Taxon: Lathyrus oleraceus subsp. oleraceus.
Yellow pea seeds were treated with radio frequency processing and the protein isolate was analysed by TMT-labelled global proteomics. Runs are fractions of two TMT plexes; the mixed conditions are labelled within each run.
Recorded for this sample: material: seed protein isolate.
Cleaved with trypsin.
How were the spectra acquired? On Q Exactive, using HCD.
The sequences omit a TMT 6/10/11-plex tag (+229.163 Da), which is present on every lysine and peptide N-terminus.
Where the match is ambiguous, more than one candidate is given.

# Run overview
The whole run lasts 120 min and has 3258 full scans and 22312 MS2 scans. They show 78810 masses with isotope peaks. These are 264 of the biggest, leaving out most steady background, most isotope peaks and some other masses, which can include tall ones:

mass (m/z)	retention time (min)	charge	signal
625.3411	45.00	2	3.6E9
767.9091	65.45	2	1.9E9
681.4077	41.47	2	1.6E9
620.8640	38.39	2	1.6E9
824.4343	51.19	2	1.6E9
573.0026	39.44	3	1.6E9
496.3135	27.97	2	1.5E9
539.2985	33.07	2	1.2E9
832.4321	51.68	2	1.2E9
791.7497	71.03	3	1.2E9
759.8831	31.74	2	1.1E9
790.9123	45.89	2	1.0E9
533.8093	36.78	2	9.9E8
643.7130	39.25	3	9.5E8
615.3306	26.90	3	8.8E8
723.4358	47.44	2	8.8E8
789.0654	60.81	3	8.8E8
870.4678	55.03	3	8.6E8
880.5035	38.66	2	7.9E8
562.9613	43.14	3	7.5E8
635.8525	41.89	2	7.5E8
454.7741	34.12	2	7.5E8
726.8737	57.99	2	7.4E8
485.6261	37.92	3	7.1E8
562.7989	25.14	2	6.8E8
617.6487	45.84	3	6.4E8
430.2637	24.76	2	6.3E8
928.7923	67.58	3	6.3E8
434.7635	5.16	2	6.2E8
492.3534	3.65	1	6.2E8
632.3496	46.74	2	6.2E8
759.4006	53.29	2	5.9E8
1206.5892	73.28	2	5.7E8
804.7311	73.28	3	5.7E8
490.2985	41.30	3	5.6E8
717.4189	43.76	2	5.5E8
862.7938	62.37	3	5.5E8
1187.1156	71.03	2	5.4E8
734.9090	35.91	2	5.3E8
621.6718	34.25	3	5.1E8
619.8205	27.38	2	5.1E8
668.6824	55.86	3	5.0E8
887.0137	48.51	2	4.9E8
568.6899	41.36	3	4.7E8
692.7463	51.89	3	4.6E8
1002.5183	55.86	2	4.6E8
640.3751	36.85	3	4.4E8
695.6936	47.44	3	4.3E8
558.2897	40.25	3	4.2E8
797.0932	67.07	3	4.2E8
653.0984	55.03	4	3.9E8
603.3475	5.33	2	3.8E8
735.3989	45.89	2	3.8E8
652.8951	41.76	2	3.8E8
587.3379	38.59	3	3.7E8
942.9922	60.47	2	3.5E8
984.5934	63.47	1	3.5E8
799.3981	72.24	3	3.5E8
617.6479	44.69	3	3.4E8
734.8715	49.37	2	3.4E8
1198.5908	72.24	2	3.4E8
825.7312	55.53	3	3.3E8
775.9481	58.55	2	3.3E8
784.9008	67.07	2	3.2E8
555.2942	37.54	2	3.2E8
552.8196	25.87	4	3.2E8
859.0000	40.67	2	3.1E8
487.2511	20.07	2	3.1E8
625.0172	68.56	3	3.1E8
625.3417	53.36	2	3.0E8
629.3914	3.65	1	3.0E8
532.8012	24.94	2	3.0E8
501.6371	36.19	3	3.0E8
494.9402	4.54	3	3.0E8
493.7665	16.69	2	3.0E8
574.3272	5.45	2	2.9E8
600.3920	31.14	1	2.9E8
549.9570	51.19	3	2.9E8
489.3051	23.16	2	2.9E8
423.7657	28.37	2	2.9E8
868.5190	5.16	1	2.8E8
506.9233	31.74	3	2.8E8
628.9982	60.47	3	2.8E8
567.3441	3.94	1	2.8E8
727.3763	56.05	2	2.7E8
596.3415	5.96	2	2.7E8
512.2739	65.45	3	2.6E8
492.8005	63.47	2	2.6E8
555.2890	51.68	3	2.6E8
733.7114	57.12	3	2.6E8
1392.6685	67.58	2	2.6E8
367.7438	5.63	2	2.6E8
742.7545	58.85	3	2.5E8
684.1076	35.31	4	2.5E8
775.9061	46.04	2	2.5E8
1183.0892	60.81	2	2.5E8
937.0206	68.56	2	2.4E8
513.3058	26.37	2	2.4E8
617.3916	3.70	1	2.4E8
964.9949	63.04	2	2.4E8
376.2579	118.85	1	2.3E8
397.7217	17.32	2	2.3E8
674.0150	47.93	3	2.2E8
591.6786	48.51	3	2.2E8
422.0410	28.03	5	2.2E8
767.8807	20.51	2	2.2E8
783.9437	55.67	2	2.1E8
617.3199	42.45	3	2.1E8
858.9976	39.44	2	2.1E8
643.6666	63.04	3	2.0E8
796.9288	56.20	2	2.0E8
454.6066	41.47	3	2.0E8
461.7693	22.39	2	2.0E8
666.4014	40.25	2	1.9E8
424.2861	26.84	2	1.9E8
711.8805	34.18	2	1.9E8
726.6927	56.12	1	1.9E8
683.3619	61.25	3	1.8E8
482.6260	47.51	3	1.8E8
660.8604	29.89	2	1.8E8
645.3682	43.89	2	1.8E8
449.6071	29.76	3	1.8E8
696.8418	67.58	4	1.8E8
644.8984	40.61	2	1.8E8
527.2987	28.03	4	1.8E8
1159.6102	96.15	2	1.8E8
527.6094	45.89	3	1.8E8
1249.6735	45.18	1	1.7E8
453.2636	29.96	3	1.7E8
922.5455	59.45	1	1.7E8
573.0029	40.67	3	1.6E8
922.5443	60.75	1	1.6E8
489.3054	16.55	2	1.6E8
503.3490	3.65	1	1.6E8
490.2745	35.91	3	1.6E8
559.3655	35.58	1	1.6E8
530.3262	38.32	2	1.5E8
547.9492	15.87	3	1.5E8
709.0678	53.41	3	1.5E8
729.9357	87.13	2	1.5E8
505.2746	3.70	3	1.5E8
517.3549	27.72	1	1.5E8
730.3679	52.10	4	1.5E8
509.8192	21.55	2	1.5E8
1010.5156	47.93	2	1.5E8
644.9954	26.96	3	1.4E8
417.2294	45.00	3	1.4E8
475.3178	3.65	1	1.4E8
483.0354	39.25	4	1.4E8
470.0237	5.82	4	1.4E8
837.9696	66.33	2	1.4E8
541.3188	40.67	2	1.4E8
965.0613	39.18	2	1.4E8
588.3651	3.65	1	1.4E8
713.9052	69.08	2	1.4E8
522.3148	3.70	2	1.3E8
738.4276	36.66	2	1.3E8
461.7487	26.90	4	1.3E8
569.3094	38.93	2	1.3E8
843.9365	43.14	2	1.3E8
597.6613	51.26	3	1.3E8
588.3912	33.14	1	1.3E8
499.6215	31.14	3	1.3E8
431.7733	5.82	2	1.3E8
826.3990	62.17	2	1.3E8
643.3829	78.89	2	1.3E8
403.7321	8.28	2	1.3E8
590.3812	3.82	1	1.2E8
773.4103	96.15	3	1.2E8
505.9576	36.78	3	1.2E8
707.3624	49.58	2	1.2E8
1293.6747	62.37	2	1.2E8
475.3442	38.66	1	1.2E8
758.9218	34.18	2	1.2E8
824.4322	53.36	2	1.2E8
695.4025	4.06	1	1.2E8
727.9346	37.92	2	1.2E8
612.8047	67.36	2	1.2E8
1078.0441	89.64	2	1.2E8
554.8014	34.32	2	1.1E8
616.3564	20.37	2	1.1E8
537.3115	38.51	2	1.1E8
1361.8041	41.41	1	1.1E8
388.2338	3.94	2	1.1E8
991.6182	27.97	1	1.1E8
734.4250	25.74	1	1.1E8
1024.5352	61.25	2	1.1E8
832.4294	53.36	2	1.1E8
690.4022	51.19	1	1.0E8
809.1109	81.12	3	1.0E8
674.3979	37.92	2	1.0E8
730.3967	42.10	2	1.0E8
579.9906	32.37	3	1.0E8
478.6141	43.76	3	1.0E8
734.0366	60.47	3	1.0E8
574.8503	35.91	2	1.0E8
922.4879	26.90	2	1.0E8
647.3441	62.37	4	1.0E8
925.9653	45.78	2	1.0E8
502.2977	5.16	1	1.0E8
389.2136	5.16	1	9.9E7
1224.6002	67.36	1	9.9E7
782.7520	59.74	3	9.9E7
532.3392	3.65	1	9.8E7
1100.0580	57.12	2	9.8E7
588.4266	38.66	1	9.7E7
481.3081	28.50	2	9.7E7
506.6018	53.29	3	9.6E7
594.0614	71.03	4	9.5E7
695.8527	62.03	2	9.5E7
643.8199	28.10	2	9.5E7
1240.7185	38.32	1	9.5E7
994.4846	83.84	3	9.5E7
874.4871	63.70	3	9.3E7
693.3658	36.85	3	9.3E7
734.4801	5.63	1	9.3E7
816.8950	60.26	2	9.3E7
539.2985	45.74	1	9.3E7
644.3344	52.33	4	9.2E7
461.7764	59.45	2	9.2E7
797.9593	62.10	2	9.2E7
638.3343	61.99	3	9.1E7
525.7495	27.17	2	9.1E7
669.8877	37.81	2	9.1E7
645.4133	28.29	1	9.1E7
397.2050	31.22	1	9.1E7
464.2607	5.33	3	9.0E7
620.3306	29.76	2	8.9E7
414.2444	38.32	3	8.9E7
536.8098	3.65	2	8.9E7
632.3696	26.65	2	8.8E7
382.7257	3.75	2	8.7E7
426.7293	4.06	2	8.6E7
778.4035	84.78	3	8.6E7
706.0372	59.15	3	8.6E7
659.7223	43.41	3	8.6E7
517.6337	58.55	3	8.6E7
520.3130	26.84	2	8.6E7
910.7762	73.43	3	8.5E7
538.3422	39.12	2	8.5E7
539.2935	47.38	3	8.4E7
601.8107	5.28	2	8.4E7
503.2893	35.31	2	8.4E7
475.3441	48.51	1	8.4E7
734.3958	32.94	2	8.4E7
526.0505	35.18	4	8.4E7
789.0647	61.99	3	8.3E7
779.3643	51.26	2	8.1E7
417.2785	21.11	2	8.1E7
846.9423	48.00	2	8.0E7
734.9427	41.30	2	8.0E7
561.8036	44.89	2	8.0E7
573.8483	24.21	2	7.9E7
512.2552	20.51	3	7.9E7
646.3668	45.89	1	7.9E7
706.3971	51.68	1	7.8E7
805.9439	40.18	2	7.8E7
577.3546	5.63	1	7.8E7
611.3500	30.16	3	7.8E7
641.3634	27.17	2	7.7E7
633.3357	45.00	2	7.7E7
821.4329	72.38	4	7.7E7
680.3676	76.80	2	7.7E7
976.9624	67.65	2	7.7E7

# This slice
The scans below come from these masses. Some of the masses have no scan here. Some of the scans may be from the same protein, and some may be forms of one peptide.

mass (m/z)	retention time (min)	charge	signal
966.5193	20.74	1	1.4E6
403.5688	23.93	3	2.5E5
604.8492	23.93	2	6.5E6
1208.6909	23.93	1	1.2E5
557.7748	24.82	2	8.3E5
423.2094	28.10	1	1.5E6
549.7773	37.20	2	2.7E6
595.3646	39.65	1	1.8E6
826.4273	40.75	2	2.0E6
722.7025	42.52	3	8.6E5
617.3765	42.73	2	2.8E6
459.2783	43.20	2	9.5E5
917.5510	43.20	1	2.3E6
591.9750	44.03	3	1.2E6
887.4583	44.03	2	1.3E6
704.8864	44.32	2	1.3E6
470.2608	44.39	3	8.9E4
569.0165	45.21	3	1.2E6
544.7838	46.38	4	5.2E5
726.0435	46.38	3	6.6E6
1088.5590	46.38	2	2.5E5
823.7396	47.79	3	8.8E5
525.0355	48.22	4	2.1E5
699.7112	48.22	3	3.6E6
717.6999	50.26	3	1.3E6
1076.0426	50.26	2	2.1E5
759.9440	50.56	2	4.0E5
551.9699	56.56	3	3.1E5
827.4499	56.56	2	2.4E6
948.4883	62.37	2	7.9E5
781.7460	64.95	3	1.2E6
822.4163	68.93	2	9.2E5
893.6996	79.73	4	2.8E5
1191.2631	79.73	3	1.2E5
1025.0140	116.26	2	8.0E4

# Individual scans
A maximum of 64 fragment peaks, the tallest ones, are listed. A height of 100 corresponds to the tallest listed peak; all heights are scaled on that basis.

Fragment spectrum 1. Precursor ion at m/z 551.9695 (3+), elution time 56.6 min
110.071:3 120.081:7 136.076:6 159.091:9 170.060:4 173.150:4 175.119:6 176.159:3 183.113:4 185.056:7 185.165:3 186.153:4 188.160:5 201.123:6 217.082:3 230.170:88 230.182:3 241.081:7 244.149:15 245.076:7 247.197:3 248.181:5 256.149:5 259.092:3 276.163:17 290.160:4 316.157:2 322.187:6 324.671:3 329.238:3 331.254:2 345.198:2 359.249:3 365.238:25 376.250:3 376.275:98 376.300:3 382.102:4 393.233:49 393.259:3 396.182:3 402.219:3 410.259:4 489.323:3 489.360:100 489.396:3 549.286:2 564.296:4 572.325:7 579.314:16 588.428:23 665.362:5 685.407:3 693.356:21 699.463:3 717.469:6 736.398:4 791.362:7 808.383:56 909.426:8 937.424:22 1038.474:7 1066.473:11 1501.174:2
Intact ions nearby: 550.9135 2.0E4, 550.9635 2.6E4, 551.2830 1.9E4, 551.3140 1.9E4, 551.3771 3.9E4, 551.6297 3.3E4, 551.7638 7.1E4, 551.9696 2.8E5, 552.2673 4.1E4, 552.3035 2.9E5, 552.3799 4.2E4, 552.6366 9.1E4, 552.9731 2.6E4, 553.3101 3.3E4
Top hit: YWNDEEVLK (99%)
From: STI1/HOP DP domain-containing protein (KIW84_056463, A0A9D4X3A9)
Assignments:
376.28  y1
489.36  y2
588.43  y3
717.47  y4
393.23  b1
579.31  b2
693.36  b3
808.38  b4
937.42  b5
1066.47  b6
359.25  y1-17
699.46  y4-18
791.36  b4-17
365.24  a1
665.36  a3
909.43  a5
1038.47  a6
217.08  DE-28 internal
241.08  EE-18 internal
245.08  DE internal
259.09  EE internal
136.08  imm(Y)
159.09  imm(W)
230.17  cleaved tag

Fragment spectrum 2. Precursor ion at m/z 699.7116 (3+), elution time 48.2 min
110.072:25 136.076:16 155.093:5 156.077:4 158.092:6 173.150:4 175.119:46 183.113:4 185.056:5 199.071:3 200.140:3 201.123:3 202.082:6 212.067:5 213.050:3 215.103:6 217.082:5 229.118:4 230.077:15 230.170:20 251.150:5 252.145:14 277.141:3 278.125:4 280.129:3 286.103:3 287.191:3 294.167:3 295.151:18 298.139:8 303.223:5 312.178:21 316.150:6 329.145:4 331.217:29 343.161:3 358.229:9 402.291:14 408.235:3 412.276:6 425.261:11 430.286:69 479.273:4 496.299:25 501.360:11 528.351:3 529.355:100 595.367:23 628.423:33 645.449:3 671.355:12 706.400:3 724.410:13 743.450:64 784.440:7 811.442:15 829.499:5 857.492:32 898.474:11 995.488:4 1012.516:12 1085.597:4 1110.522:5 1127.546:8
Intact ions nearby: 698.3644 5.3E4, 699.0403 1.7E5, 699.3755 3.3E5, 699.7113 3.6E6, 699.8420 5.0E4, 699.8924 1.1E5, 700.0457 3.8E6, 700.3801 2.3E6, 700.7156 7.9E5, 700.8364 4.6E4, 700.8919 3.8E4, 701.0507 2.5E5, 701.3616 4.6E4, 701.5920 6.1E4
Top hit: TVVVDNLDNSSEVAIHR (99%)
From: UDP-glucose 4-epimerase (KIW84_025439, A0A9D5BDK5)
Assignments:
175.12  y1
312.18  y2
425.26  y3
496.30  y4
595.37  y5
724.41  y6
811.44  y7
898.47  y8
1012.52  y9
1127.55  y10
331.22  b1
430.29  b2
529.36  b3
628.42  b4
743.45  b5
857.49  b6
1085.60  b8
158.09  y1-17
294.17  y2-18
295.15  y2-17
408.24  y3-17
479.27  y4-17
706.40  y6-18
995.49  y9-17
1110.52  y10-17
412.28  b2-18
303.22  a1
402.29  a2
501.36  a3
829.50  a6
199.07  SE-18 internal
201.12  LD-28 internal
202.08  NS internal
215.10  VD internal
217.08  SE internal
229.12  LD internal
230.08  DN internal
251.15  IH internal
298.14  SEV-18 internal
316.15  SEV internal
329.15  VDN internal
343.16  DNL internal
110.07  imm(H)
230.17  cleaved tag

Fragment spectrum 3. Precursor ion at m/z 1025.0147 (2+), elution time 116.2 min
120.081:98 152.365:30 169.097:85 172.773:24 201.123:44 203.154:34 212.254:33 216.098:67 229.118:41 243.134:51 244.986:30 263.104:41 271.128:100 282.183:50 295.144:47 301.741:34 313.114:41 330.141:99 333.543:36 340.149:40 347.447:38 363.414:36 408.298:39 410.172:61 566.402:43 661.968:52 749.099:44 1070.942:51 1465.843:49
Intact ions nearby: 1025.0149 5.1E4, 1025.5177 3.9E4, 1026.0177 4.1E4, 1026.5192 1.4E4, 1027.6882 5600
Top hit: no confident match

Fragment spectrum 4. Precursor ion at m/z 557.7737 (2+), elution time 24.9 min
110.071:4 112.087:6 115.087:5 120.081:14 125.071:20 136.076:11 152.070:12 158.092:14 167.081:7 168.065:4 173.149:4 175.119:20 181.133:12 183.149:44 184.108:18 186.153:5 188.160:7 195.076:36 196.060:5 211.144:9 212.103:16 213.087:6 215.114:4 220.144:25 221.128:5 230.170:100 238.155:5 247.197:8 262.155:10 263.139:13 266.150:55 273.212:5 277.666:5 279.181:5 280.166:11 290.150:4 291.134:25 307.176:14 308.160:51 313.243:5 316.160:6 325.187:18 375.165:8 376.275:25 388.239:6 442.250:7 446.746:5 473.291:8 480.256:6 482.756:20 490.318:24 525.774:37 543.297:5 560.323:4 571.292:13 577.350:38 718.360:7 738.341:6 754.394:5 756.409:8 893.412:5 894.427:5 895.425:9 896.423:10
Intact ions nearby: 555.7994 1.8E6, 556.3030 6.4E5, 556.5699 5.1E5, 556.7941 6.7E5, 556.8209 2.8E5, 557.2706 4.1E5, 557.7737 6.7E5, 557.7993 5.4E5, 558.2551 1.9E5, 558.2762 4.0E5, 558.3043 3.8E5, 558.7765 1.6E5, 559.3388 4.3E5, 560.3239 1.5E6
Top hit: M[Oxidation]EEFTGR (90%)
From: Phosphoglucomutase, cytoplasmic (PGM1, Q9SM60)
Assignments:
175.12  y1
480.26  y4
738.34  y6
158.09  y1-17
215.11  y2-17
316.16  y3-17
442.25  b2-64
571.29  b3-64
718.36  b4-64
525.77  p-64^2+
112.09  imm(R-17)
120.08  imm(F)
230.17  cleaved tag

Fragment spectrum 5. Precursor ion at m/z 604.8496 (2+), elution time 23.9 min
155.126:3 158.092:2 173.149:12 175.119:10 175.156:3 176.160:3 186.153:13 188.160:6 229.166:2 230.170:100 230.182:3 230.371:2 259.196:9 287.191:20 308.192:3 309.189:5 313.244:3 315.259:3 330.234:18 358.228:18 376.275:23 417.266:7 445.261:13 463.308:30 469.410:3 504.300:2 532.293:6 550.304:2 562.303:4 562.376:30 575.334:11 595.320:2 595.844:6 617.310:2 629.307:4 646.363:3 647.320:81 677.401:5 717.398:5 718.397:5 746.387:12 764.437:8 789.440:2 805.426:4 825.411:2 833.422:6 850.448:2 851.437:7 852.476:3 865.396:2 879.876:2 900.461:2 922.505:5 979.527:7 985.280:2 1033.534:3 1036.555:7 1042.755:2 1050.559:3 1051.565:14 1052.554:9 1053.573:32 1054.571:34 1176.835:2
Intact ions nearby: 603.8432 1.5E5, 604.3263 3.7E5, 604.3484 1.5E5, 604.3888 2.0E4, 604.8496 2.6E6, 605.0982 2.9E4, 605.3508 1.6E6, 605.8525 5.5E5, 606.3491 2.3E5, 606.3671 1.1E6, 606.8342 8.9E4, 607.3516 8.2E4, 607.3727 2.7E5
Top hit: GASSDVSK (99%)
From: Phosphoglucomutase, cytoplasmic (PGM1, Q9SM60)
Assignments:
376.28  y1
463.31  y2
562.38  y3
677.40  y4
764.44  y5
922.51  y7
287.19  b1
358.23  b2
445.26  b3
532.29  b4
647.32  b5
746.39  b6
833.42  b7
629.31  b5-18
259.20  a1
330.23  a2
417.27  a3
504.30  a4
718.40  a6
805.43  a7
595.84  p-18^2+
230.17  cleaved tag

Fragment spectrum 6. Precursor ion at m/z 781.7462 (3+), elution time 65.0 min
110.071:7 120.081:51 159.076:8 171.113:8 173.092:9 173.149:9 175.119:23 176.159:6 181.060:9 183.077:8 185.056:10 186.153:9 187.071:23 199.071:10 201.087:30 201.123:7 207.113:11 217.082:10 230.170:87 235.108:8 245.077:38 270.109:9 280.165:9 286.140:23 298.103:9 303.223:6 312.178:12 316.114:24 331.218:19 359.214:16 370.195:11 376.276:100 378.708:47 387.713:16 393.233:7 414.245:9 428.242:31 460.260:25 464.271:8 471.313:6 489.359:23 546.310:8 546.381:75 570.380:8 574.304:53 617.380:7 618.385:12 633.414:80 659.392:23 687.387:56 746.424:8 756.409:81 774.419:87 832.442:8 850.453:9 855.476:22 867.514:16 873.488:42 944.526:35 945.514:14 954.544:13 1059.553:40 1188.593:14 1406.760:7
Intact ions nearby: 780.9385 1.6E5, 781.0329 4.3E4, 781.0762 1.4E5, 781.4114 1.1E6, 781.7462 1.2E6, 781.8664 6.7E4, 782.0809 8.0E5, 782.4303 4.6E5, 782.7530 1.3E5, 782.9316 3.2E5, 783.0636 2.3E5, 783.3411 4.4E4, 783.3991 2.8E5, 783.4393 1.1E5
Top hit: TENLSVADEAESSFSGLK picked at isotope +1 (99%)
From: Eukaryotic translation initiation factor 2 subunit beta (KIW84_021606, A0A9D4YE15)
Assignments:
376.28  y1
489.36  y2
546.38  y3
633.41  y4
867.51  y6
954.54  y7
331.22  b1
460.26  b2
574.30  b3
687.39  b4
774.42  b5
873.49  b6
944.53  b7
1059.55  b8
1188.59  b9
756.41  b5-18
855.48  b6-18
303.22  a1
546.31  a3
659.39  a4
746.42  a5
159.08  AD-28 internal
171.11  VA internal
173.09  EA-28 internal
183.08  EA-18 internal
187.07  AD internal
199.07  ES-18 internal
201.09  EA internal
201.12  LS internal
207.11  SF-28 internal
217.08  ES internal
235.11  SF internal
245.08  DE internal
286.14  VAD internal
298.10  ADE-18 internal
316.11  ADE internal
120.08  imm(F)
230.17  cleaved tag

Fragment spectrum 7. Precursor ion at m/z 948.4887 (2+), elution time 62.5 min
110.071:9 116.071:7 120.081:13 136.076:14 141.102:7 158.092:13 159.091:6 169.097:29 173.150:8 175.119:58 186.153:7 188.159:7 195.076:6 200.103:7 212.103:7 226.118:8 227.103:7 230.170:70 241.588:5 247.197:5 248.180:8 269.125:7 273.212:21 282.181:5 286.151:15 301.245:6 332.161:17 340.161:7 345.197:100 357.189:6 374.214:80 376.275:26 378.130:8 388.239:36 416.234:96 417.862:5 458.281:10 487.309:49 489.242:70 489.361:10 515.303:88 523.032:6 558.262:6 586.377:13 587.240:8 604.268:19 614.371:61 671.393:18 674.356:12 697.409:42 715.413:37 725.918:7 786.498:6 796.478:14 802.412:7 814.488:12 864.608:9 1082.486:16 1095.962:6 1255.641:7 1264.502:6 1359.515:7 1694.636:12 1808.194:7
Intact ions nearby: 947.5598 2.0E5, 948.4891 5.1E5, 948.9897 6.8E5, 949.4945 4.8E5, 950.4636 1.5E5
Top hit: DAVVTAPVYFDDAQR (99%)
From: Helicase ATP-binding domain-containing protein (KIW84_052212, A0A9D4WPQ5)
Assignments:
175.12  y1
374.21  y3
489.24  y4
604.27  y5
345.20  b1
416.23  b2
515.30  b3
614.37  b4
715.41  b5
158.09  y1-17
286.15  y2-17
357.19  y3-17
587.24  y5-17
697.41  b5-18
388.24  a2
487.31  a3
586.38  a4
141.10  AP-28 internal
169.10  AP internal
200.10  AQ internal
378.13  FDD internal
120.08  imm(F)
136.08  imm(Y)
230.17  cleaved tag

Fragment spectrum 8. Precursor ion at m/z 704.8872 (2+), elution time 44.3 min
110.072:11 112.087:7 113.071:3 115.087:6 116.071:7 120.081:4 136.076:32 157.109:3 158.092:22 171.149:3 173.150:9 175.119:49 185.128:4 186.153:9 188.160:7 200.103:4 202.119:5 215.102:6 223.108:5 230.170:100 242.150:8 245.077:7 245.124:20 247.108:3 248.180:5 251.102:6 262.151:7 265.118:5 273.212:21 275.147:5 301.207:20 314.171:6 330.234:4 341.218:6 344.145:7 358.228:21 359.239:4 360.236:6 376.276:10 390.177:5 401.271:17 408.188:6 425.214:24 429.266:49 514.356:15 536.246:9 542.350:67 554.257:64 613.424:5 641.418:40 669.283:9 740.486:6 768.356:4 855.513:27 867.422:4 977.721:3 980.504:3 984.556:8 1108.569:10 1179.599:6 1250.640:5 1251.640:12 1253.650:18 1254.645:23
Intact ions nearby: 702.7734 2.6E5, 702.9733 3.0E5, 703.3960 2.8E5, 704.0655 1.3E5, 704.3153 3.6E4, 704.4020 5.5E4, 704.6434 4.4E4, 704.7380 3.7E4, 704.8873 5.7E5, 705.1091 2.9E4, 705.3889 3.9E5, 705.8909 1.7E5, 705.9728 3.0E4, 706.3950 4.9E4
Top hit: AGAIVVDEYSR (99%)
From: Glutathione reductase, cytosolic (Q43621)
Assignments:
175.12  y1
262.15  y2
425.21  y3
554.26  y4
669.28  y5
768.36  y6
867.42  y7
980.50  y8
1108.57  y10
301.21  b1
358.23  b2
429.27  b3
542.35  b4
641.42  b5
740.49  b6
855.51  b7
984.56  b8
157.11  y1-18
158.09  y1-17
245.12  y2-17
408.19  y3-17
536.25  y4-18
273.21  a1
330.23  a2
401.27  a3
514.36  a4
613.42  a5
185.13  AI internal
215.10  VD internal
223.11  YS-28 internal
242.15  GAI internal
245.08  DE internal
251.10  YS internal
314.17  VVD internal
341.22  GAIV internal
344.15  VDE internal
112.09  imm(R-17)
136.08  imm(Y)
230.17  cleaved tag

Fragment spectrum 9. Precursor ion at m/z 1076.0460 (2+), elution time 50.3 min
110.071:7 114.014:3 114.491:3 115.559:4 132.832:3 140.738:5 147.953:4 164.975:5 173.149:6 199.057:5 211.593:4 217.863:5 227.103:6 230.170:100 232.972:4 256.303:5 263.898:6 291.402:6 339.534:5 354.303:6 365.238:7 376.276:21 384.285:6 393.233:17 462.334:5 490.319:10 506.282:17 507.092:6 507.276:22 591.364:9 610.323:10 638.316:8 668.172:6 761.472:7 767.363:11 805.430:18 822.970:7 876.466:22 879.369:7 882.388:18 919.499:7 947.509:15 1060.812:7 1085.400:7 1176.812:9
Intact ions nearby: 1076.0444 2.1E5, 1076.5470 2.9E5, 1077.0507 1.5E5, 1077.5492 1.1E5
Top hit: YNMEN[Deamidated]GGPAPEGITNK (90%)
From: Phosphoglucomutase, cytoplasmic (PGM1, Q9SM60)
Assignments:
376.28  y1
490.32  y2
591.36  y3
761.47  y5
393.23  b1
507.28  b2
638.32  b3
767.36  b4
882.39  b5
365.24  a1
610.32  a3
230.17  cleaved tag

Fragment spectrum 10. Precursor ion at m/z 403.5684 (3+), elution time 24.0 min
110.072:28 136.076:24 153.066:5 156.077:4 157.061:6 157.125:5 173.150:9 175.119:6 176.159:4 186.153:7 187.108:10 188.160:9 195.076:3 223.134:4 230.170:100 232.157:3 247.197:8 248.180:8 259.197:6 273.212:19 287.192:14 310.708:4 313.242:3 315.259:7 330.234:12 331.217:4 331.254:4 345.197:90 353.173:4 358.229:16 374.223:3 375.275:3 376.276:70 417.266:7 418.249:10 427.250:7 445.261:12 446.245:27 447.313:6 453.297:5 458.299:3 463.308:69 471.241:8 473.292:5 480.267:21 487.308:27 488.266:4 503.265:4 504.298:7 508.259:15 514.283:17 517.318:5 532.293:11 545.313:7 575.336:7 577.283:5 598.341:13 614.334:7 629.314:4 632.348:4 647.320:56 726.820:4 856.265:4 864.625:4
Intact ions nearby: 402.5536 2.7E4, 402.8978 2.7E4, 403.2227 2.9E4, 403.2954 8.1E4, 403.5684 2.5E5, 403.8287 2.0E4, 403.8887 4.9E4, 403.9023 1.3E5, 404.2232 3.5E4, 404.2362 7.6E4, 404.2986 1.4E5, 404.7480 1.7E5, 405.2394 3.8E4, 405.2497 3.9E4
Same neutral mass as scan 5, at another charge and at about the same time. The peaks in common include scan 5's b1, b2, b3, b4, b5, y1 and y2.
Top hit: GASSDVSK (99%)
From: Phosphoglucomutase, cytoplasmic (PGM1, Q9SM60)
Assignments:
376.28  y1
463.31  y2
232.16  y2^2+
287.19  b1
358.23  b2
445.26  b3
532.29  b4
647.32  b5
427.25  b3-18
514.28  b4-18
629.31  b5-18
259.20  a1
330.23  a2
417.27  a3
504.30  a4
230.17  cleaved tag

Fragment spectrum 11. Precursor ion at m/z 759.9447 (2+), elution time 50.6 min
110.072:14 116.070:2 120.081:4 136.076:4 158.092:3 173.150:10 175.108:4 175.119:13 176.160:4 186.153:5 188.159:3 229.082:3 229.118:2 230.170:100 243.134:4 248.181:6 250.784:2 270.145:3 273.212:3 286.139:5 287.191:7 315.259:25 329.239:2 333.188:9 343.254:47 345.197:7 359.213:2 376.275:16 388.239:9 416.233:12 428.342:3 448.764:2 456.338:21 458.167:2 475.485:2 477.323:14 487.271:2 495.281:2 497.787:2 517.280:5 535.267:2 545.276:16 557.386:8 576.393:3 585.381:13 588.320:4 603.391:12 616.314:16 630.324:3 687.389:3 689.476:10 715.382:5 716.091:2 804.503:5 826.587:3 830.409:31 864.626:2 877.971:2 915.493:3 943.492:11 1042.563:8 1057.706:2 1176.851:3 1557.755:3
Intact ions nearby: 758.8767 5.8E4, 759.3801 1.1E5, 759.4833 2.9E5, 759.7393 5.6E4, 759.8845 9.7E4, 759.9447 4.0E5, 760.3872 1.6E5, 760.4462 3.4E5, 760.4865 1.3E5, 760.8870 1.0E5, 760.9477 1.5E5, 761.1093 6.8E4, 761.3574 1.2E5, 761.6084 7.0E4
Top hit: GEEAVDLVTK (99%)
From: Inosine-5'-monophosphate dehydrogenase (KIW84_032991, A0A9D4XX99)
Assignments:
376.28  y1
477.32  y2
576.39  y3
689.48  y4
804.50  y5
287.19  b1
416.23  b2
545.28  b3
616.31  b4
715.38  b5
830.41  b6
943.49  b7
1042.56  b8
388.24  a2
517.28  a3
588.32  a4
687.39  a5
915.49  a7
286.14  AVD internal
230.17  cleaved tag

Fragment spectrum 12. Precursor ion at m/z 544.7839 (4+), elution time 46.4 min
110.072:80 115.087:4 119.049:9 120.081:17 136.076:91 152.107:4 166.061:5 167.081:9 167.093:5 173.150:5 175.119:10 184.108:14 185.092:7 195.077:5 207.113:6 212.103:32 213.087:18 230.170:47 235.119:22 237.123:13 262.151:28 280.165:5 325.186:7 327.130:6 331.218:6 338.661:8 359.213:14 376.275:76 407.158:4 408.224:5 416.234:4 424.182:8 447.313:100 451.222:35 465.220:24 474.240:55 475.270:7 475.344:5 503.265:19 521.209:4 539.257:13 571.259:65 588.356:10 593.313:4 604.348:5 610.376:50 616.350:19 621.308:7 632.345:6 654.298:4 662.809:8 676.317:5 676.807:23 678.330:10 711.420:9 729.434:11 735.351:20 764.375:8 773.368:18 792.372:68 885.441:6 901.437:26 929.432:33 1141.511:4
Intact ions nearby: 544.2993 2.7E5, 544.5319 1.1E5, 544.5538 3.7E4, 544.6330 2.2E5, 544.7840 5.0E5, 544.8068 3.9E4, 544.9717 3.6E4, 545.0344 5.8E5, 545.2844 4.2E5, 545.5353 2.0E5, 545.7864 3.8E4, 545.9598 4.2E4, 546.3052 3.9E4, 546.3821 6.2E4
Top hit: EDFGGGHPDPNLTYAK (99%)
From: Phosphoglucomutase, cytoplasmic (PGM1, Q9SM60)
Assignments:
376.28  y1
447.31  y2
610.38  y3
711.42  y4
359.21  b1
474.24  b2
621.31  b3
678.33  b4
735.35  b5
792.37  b6
929.43  b7
465.22  b7^2+
1141.51  b9
571.26  b9^2+
676.81  b11^2+
331.22  a1
593.31  a3
764.38  a6
901.44  a7
184.11  PN-28 internal
185.09  PD-28 internal
212.10  PN internal
213.09  PD internal
235.12  HP internal
325.19  PNL internal
327.13  DPN internal
424.18  PDPN internal
110.07  imm(H)
120.08  imm(F)
136.08  imm(Y)
230.17  cleaved tag

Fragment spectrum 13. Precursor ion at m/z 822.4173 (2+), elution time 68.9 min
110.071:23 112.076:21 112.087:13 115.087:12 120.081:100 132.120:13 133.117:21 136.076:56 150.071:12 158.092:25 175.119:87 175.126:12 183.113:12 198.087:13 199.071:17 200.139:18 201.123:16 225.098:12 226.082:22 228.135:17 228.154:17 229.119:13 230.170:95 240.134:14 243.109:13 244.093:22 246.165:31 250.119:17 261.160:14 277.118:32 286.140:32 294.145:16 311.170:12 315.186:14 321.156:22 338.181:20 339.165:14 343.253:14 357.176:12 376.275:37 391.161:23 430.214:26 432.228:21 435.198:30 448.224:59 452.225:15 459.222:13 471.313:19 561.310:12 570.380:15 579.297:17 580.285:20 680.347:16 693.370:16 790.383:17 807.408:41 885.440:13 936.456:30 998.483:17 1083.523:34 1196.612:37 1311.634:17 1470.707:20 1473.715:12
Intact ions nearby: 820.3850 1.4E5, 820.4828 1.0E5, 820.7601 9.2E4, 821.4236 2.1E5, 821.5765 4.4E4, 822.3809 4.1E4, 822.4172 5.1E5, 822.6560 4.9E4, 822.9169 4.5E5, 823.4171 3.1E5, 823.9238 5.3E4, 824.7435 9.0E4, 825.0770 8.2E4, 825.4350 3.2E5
Top hit: no peptide assigned

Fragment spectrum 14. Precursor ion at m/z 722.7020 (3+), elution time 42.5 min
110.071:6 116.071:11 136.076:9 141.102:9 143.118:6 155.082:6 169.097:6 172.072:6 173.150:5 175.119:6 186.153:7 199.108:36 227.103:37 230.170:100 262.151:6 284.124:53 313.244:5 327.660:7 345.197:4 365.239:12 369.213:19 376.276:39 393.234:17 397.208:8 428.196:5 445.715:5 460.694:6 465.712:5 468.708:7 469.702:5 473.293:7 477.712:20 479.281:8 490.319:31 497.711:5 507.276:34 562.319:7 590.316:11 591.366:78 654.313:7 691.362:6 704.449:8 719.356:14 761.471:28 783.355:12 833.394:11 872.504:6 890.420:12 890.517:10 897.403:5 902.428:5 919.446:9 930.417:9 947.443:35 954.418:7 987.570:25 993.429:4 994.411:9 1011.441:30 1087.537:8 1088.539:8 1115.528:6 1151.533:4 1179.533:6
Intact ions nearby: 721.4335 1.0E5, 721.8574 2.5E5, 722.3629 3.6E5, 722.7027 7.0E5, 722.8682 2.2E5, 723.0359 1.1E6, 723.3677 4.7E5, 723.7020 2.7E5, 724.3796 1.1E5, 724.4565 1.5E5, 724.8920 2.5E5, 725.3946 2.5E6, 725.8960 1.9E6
Relative to scan 9, the neutral mass is about 15.01 Da heavier. Recurring here: that scan's b1, b2, y1, y2, y3 and y5. Shifted by that mass: scan 9's b5 to 897.40.
Top hit: YNM[Oxidation]ENGGPAPEGITNK (99%)
From: Phosphoglucomutase, cytoplasmic (PGM1, Q9SM60)
Assignments:
376.28  y1
490.32  y2
591.37  y3
704.45  y4
761.47  y5
890.52  y6
987.57  y7
393.23  b1
507.28  b2
654.31  b3
783.36  b4
897.40  b5
954.42  b6
1011.44  b7
1179.53  b9
473.29  y2-17
872.50  y6-18
590.32  b3-64
719.36  b4-64
833.39  b5-64
890.42  b6-64
947.44  b7-64
993.43  b7-18
994.41  b7-17
1115.53  b9-64
365.24  a1
479.28  a2
1151.53  a9
141.10  PA-28 internal
155.08  GP internal
169.10  PA internal
172.07  NG internal
199.11  PE-28 internal
227.10  PE internal
284.12  PEG internal
397.21  PEGI internal
136.08  imm(Y)
230.17  cleaved tag

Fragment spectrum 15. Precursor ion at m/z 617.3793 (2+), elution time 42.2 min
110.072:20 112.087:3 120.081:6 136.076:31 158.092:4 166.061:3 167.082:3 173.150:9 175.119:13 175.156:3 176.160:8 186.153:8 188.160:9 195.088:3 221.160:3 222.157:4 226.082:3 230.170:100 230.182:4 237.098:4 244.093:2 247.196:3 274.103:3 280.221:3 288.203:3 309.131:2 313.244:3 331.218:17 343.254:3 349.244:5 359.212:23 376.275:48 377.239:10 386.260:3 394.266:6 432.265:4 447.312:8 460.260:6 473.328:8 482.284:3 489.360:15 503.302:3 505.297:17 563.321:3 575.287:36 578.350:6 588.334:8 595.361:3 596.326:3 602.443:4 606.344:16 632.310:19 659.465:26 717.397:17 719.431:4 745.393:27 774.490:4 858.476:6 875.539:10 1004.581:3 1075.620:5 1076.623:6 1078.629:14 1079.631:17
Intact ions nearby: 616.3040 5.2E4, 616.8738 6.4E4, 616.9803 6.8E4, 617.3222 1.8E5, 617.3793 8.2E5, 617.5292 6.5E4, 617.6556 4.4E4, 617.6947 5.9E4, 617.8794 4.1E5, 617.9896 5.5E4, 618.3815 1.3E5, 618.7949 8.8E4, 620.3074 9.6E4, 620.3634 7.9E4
Top hit: ETDGLLK (99%)
From: Vacuolar protein sorting-associated protein 18 like protein (KIW84_024175, A0A9D5B7E8)
Assignments:
376.28  y1
489.36  y2
602.44  y3
659.47  y4
774.49  y5
875.54  y6
359.21  b1
460.26  b2
575.29  b3
632.31  b4
745.39  b5
858.48  b6
331.22  a1
432.27  a2
717.40  a5
274.10  TDG internal
230.17  cleaved tag
Likely co-fragmented peptide: FQTLYENENGHIR (3+, m/z 617.32): y1 175.12, y2 288.20, y4 482.28, b2 505.30, y5 596.33, b3 606.34, b4 719.43

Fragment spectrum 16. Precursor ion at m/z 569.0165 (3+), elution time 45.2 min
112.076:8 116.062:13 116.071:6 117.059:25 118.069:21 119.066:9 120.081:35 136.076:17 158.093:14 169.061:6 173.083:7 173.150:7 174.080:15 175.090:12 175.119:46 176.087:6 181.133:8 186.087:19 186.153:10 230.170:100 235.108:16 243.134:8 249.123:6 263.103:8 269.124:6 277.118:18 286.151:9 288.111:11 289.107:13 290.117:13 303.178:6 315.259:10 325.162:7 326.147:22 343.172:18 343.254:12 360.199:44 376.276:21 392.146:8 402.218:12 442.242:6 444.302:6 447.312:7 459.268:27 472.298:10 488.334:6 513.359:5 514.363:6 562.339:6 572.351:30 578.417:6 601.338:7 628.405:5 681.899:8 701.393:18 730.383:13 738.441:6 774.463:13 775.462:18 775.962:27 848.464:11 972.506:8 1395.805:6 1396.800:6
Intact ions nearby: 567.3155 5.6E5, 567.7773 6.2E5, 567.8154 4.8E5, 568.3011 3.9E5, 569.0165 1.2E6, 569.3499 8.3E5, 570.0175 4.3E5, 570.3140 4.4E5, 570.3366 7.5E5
Top hit: IEEELEKK (90%)
From: Inosine-5'-monophosphate dehydrogenase (KIW84_032991, A0A9D4XX99)
Assignments:
376.28  y1
488.33  y4^2+
681.90  y7^2+
343.25  b1
472.30  b2
601.34  b3
730.38  b4
972.51  b6
315.26  a1
444.30  a2
230.17  cleaved tag

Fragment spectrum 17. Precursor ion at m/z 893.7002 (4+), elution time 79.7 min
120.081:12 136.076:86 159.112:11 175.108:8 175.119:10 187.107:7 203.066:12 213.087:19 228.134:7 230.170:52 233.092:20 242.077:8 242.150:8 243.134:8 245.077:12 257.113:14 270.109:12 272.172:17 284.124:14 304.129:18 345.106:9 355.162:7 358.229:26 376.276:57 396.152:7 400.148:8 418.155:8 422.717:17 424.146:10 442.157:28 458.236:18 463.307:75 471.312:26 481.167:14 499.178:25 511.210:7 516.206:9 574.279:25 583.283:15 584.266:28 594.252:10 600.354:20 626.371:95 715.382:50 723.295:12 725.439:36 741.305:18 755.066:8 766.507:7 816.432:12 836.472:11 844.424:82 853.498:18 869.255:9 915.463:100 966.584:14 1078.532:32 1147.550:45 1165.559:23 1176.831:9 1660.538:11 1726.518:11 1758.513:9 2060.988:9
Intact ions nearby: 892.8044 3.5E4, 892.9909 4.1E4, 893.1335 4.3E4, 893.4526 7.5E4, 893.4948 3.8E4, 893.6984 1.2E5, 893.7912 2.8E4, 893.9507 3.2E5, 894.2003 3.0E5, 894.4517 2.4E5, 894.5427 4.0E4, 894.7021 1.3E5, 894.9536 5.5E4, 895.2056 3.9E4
Top hit: QIEDEAYSVASDSGAPDGGDGIEILQVYSK (90%)
From: WPP domain-containing protein (KIW84_051413, A0A9D4WM09)
Assignments:
376.28  y1
463.31  y2
626.37  y3
725.44  y4
853.50  y5
966.58  y6
358.23  b1
471.31  b2
600.35  b3
715.38  b4
844.42  b5
915.46  b6
1078.53  b7
1165.56  b8
836.47  y5-17
1147.55  b8-18
816.43  a5
159.11  SV-28 internal
187.11  SV internal
203.07  SD internal
213.09  PD internal
228.13  QV internal
242.15  LQ internal
243.13  IE internal
245.08  ED internal
270.11  PDG internal
284.12  APD internal
345.11  DGGD internal
442.16  PDGGD internal
499.18  PDGGDG internal
136.08  imm(Y)
230.17  cleaved tag

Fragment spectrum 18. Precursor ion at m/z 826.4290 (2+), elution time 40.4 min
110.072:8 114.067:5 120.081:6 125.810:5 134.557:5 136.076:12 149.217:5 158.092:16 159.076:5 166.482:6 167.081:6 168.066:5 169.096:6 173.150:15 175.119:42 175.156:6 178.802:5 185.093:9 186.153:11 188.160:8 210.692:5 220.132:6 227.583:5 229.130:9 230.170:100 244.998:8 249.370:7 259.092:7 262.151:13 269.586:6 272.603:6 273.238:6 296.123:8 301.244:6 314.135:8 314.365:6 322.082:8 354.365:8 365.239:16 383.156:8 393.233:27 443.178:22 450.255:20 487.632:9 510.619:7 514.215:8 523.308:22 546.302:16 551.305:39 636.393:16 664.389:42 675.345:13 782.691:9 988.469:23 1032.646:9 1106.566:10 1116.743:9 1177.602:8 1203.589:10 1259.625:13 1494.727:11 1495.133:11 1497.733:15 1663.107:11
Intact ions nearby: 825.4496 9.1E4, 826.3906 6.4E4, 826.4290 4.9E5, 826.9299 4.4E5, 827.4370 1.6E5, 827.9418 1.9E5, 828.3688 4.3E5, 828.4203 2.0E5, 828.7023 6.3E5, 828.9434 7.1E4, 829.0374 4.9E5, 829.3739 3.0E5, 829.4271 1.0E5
Top hit: YGTLPSEEAASAAR (99%)
From: WPP domain-containing protein (KIW84_051413, A0A9D4WM09)
Assignments:
175.12  y1
546.30  y6
675.35  y7
988.47  y10
1259.63  y13
393.23  b1
450.26  b2
551.31  b3
664.39  b4
1106.57  b8
1177.60  b9
158.09  y1-17
229.13  y2-17
365.24  a1
523.31  a3
636.39  a4
159.08  GT internal
167.08  PS-18 internal
185.09  PS internal
259.09  EE internal
296.12  PSE-18 internal
314.14  PSE internal
443.18  PSEE internal
514.22  PSEEA internal
136.08  imm(Y)
230.17  cleaved tag

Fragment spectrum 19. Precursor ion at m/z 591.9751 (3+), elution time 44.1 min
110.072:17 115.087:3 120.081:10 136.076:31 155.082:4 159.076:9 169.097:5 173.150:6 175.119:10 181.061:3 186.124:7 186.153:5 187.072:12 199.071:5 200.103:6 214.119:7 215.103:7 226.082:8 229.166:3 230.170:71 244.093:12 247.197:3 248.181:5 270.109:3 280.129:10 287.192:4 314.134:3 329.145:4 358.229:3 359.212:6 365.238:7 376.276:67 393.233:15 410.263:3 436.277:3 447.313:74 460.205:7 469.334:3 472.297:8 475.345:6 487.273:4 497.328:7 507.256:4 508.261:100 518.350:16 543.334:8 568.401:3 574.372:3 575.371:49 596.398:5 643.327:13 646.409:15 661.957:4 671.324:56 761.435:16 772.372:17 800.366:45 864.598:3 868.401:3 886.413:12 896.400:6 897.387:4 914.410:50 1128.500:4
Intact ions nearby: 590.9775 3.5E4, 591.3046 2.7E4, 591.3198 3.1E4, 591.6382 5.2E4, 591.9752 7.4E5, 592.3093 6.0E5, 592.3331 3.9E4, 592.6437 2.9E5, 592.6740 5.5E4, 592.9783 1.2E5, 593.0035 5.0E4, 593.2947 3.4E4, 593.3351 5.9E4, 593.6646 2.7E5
Top hit: YDYENVDAGAAK (99%)
From: Phosphoglucomutase, cytoplasmic (PGM1, Q9SM60)
Assignments:
376.28  y1
447.31  y2
518.35  y3
575.37  y4
646.41  y5
761.44  y6
393.23  b1
508.26  b2
671.32  b3
800.37  b4
914.41  b5
1128.50  b7
896.40  b5-18
897.39  b5-17
365.24  a1
643.33  a3
772.37  a4
886.41  a5
159.08  DA-28 internal
186.12  NV-28 internal
187.07  DA internal
200.10  AGA internal
214.12  NV internal
215.10  VD internal
226.08  EN-18 internal
244.09  EN internal
329.15  NVD internal
136.08  imm(Y)
230.17  cleaved tag

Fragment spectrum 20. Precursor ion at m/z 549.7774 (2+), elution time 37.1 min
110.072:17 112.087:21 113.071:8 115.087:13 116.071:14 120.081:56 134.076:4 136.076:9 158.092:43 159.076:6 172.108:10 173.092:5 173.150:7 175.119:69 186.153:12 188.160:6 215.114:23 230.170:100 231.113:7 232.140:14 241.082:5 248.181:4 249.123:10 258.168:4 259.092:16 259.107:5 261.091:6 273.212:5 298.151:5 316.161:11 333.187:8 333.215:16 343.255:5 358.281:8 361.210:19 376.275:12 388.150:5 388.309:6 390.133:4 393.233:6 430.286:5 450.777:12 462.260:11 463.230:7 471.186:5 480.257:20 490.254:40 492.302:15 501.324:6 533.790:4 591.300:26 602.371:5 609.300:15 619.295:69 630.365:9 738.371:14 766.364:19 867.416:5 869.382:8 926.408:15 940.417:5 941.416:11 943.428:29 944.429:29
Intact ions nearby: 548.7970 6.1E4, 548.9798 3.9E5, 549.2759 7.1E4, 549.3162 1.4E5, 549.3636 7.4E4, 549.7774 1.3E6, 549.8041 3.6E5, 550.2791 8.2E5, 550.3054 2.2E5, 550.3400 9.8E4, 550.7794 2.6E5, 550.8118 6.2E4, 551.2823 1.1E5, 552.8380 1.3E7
Top hit: MEEFTGR (99%)
From: Phosphoglucomutase, cytoplasmic (PGM1, Q9SM60)
Assignments:
175.12  y1
232.14  y2
333.19  y3
480.26  y4
609.30  y5
361.21  b1
490.25  b2
619.30  b3
766.36  b4
867.42  b5
158.09  y1-17
215.11  y2-17
316.16  y3-17
463.23  y4-17
333.22  a1
462.26  a2
591.30  a3
738.37  a4
159.08  TG internal
231.11  FT-18 internal
241.08  EE-18 internal
249.12  FT internal
259.09  EE internal
112.09  imm(R-17)
120.08  imm(F)
230.17  cleaved tag

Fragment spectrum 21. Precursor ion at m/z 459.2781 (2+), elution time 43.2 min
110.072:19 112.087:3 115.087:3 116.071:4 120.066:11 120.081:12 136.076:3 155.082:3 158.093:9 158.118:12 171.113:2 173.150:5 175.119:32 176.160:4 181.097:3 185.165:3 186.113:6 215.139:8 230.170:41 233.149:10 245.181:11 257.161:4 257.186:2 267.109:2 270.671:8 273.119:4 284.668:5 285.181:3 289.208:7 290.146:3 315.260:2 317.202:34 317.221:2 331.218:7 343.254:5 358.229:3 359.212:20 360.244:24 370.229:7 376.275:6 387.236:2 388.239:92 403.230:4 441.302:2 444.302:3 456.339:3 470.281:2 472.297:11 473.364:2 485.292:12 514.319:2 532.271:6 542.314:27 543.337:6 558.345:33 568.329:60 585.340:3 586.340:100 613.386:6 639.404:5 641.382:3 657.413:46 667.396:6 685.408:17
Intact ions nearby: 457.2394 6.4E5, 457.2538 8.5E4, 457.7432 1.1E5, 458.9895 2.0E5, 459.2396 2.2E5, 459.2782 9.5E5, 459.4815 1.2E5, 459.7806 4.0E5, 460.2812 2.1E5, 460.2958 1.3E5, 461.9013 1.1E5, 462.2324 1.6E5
Top hit: SAPTVIT (95%)
From: Phosphoglucomutase, cytoplasmic (PGM1, Q9SM60)
Assignments:
120.07  y1
233.15  y2
317.20  b1
388.24  b2
485.29  b3
586.34  b4
685.41  b5
215.14  y2-18
370.23  b2-18
568.33  b4-18
667.40  b5-18
289.21  a1
360.24  a2
558.35  a4
657.41  a5
230.17  cleaved tag

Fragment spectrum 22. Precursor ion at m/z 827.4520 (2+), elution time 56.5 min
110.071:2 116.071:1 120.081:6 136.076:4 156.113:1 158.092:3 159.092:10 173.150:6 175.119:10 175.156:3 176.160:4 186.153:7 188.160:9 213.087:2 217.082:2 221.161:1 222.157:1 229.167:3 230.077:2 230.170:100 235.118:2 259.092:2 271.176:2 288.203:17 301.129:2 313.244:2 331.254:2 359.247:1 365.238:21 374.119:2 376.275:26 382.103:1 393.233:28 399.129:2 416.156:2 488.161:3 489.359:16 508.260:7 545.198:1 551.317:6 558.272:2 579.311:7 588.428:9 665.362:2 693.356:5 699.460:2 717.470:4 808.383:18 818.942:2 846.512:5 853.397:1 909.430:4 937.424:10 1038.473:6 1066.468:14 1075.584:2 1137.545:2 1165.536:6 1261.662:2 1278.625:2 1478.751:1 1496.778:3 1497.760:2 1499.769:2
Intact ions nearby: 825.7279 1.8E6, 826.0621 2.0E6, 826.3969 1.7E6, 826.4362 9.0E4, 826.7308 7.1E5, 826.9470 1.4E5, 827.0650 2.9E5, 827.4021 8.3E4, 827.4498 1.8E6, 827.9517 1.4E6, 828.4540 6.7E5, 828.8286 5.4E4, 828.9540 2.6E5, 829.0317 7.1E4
Same neutral mass as scan 1, in a different charge state and at about the same time. Shared peaks include that scan's b3, b4, b5, b6, y1, y2, y3 and y4.
Top hit: YWNDEEVLK (99%)
From: STI1/HOP DP domain-containing protein (KIW84_056463, A0A9D4X3A9)
Assignments:
376.28  y1
489.36  y2
588.43  y3
717.47  y4
846.51  y5
1075.58  y7
1261.66  y8
393.23  b1
579.31  b2
693.36  b3
808.38  b4
937.42  b5
1066.47  b6
1165.54  b7
1278.63  b8
359.25  y1-17
699.46  y4-18
365.24  a1
551.32  a2
665.36  a3
909.43  a5
1038.47  a6
1137.55  a7
818.94  p-17^2+
230.08  ND internal
259.09  EE internal
301.13  WN internal
374.12  DEE internal
416.16  WND internal
488.16  NDEE internal
545.20  WNDE internal
136.08  imm(Y)
159.09  imm(W)
230.17  cleaved tag

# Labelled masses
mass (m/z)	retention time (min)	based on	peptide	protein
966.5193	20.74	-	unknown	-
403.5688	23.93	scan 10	GASSDVSK	PGM1
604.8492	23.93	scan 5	GASSDVSK	PGM1
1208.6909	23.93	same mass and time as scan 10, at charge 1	GASSDVSK	PGM1
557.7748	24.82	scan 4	M[Oxidation]EEFTGR	PGM1
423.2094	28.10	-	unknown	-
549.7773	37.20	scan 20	MEEFTGR	PGM1
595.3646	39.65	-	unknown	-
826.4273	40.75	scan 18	YGTLPSEEAASAAR	WPP domain-containing protein (A0A9D4WM09)
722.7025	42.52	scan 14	YNM[Oxidation]ENGGPAPEGITNK	PGM1
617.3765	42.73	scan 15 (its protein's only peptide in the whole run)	ETDGLLK	Vacuolar protein sorting-associated protein 18 like protein (A0A9D5B7E8) (rests on one peptide)
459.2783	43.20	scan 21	SAPTVIT	PGM1
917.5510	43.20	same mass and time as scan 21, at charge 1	SAPTVIT	PGM1
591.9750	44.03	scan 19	YDYENVDAGAAK	PGM1
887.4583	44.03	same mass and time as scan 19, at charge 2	YDYENVDAGAAK	PGM1
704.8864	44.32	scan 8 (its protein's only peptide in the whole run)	AGAIVVDEYSR	Glutathione reductase, cytosolic (Q43621) (rests on one peptide)
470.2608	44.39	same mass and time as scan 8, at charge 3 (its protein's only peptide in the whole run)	AGAIVVDEYSR	Glutathione reductase, cytosolic (Q43621) (rests on one peptide)
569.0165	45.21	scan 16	IEEELEKK	Inosine-5'-monophosphate dehydrogenase (A0A9D4XX99)
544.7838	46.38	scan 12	EDFGGGHPDPNLTYAK	PGM1
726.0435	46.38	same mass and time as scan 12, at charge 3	EDFGGGHPDPNLTYAK	PGM1
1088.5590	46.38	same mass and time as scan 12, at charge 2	EDFGGGHPDPNLTYAK	PGM1
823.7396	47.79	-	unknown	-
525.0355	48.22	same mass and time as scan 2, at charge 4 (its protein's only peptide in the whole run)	TVVVDNLDNSSEVAIHR	UDP-glucose 4-epimerase (A0A9D5BDK5) (rests on one peptide)
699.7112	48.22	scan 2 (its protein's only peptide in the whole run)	TVVVDNLDNSSEVAIHR	UDP-glucose 4-epimerase (A0A9D5BDK5) (rests on one peptide)
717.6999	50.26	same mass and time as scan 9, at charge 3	YNMEN[Deamidated]GGPAPEGITNK	PGM1
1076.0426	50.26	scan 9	YNMEN[Deamidated]GGPAPEGITNK	PGM1
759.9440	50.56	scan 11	GEEAVDLVTK	Inosine-5'-monophosphate dehydrogenase (A0A9D4XX99)
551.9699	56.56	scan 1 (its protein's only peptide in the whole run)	YWNDEEVLK	STI1/HOP DP domain-containing protein (A0A9D4X3A9) (rests on one peptide)
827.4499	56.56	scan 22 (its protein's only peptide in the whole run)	YWNDEEVLK	STI1/HOP DP domain-containing protein (A0A9D4X3A9) (rests on one peptide)
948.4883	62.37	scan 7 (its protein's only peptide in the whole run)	DAVVTAPVYFDDAQR	Helicase ATP-binding domain-containing protein (A0A9D4WPQ5) (rests on one peptide)
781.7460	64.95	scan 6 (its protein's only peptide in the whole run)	TENLSVADEAESSFSGLK picked at isotope +1	Eukaryotic translation initiation factor 2 subunit beta (A0A9D4YE15) (rests on one peptide)
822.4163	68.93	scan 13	unknown	-
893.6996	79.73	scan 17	QIEDEAYSVASDSGAPDGGDGIEILQVYSK	WPP domain-containing protein (A0A9D4WM09)
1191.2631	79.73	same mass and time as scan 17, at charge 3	QIEDEAYSVASDSGAPDGGDGIEILQVYSK	WPP domain-containing protein (A0A9D4WM09)
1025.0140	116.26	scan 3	unknown	-

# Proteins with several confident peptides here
- Scans 4, 5, 9, 10, 12, 14, 19, 20 and 21: 6 peptides of Phosphoglucomutase, cytoplasmic (PGM1, Q9SM60). These scans cover residues 138-153, 260-275, 447-458, 480-487 and 569-582 of its 582 residues.
- Scans 11 and 16: 2 peptides of Inosine-5'-monophosphate dehydrogenase (KIW84_032991, A0A9D4XX99). These scans cover residues 184-191 and 201-210 of its 502 residues.
- Scans 17 and 18: 2 peptides of WPP domain-containing protein (KIW84_051413, A0A9D4WM09). These scans cover residues 65-108 of its 166 residues.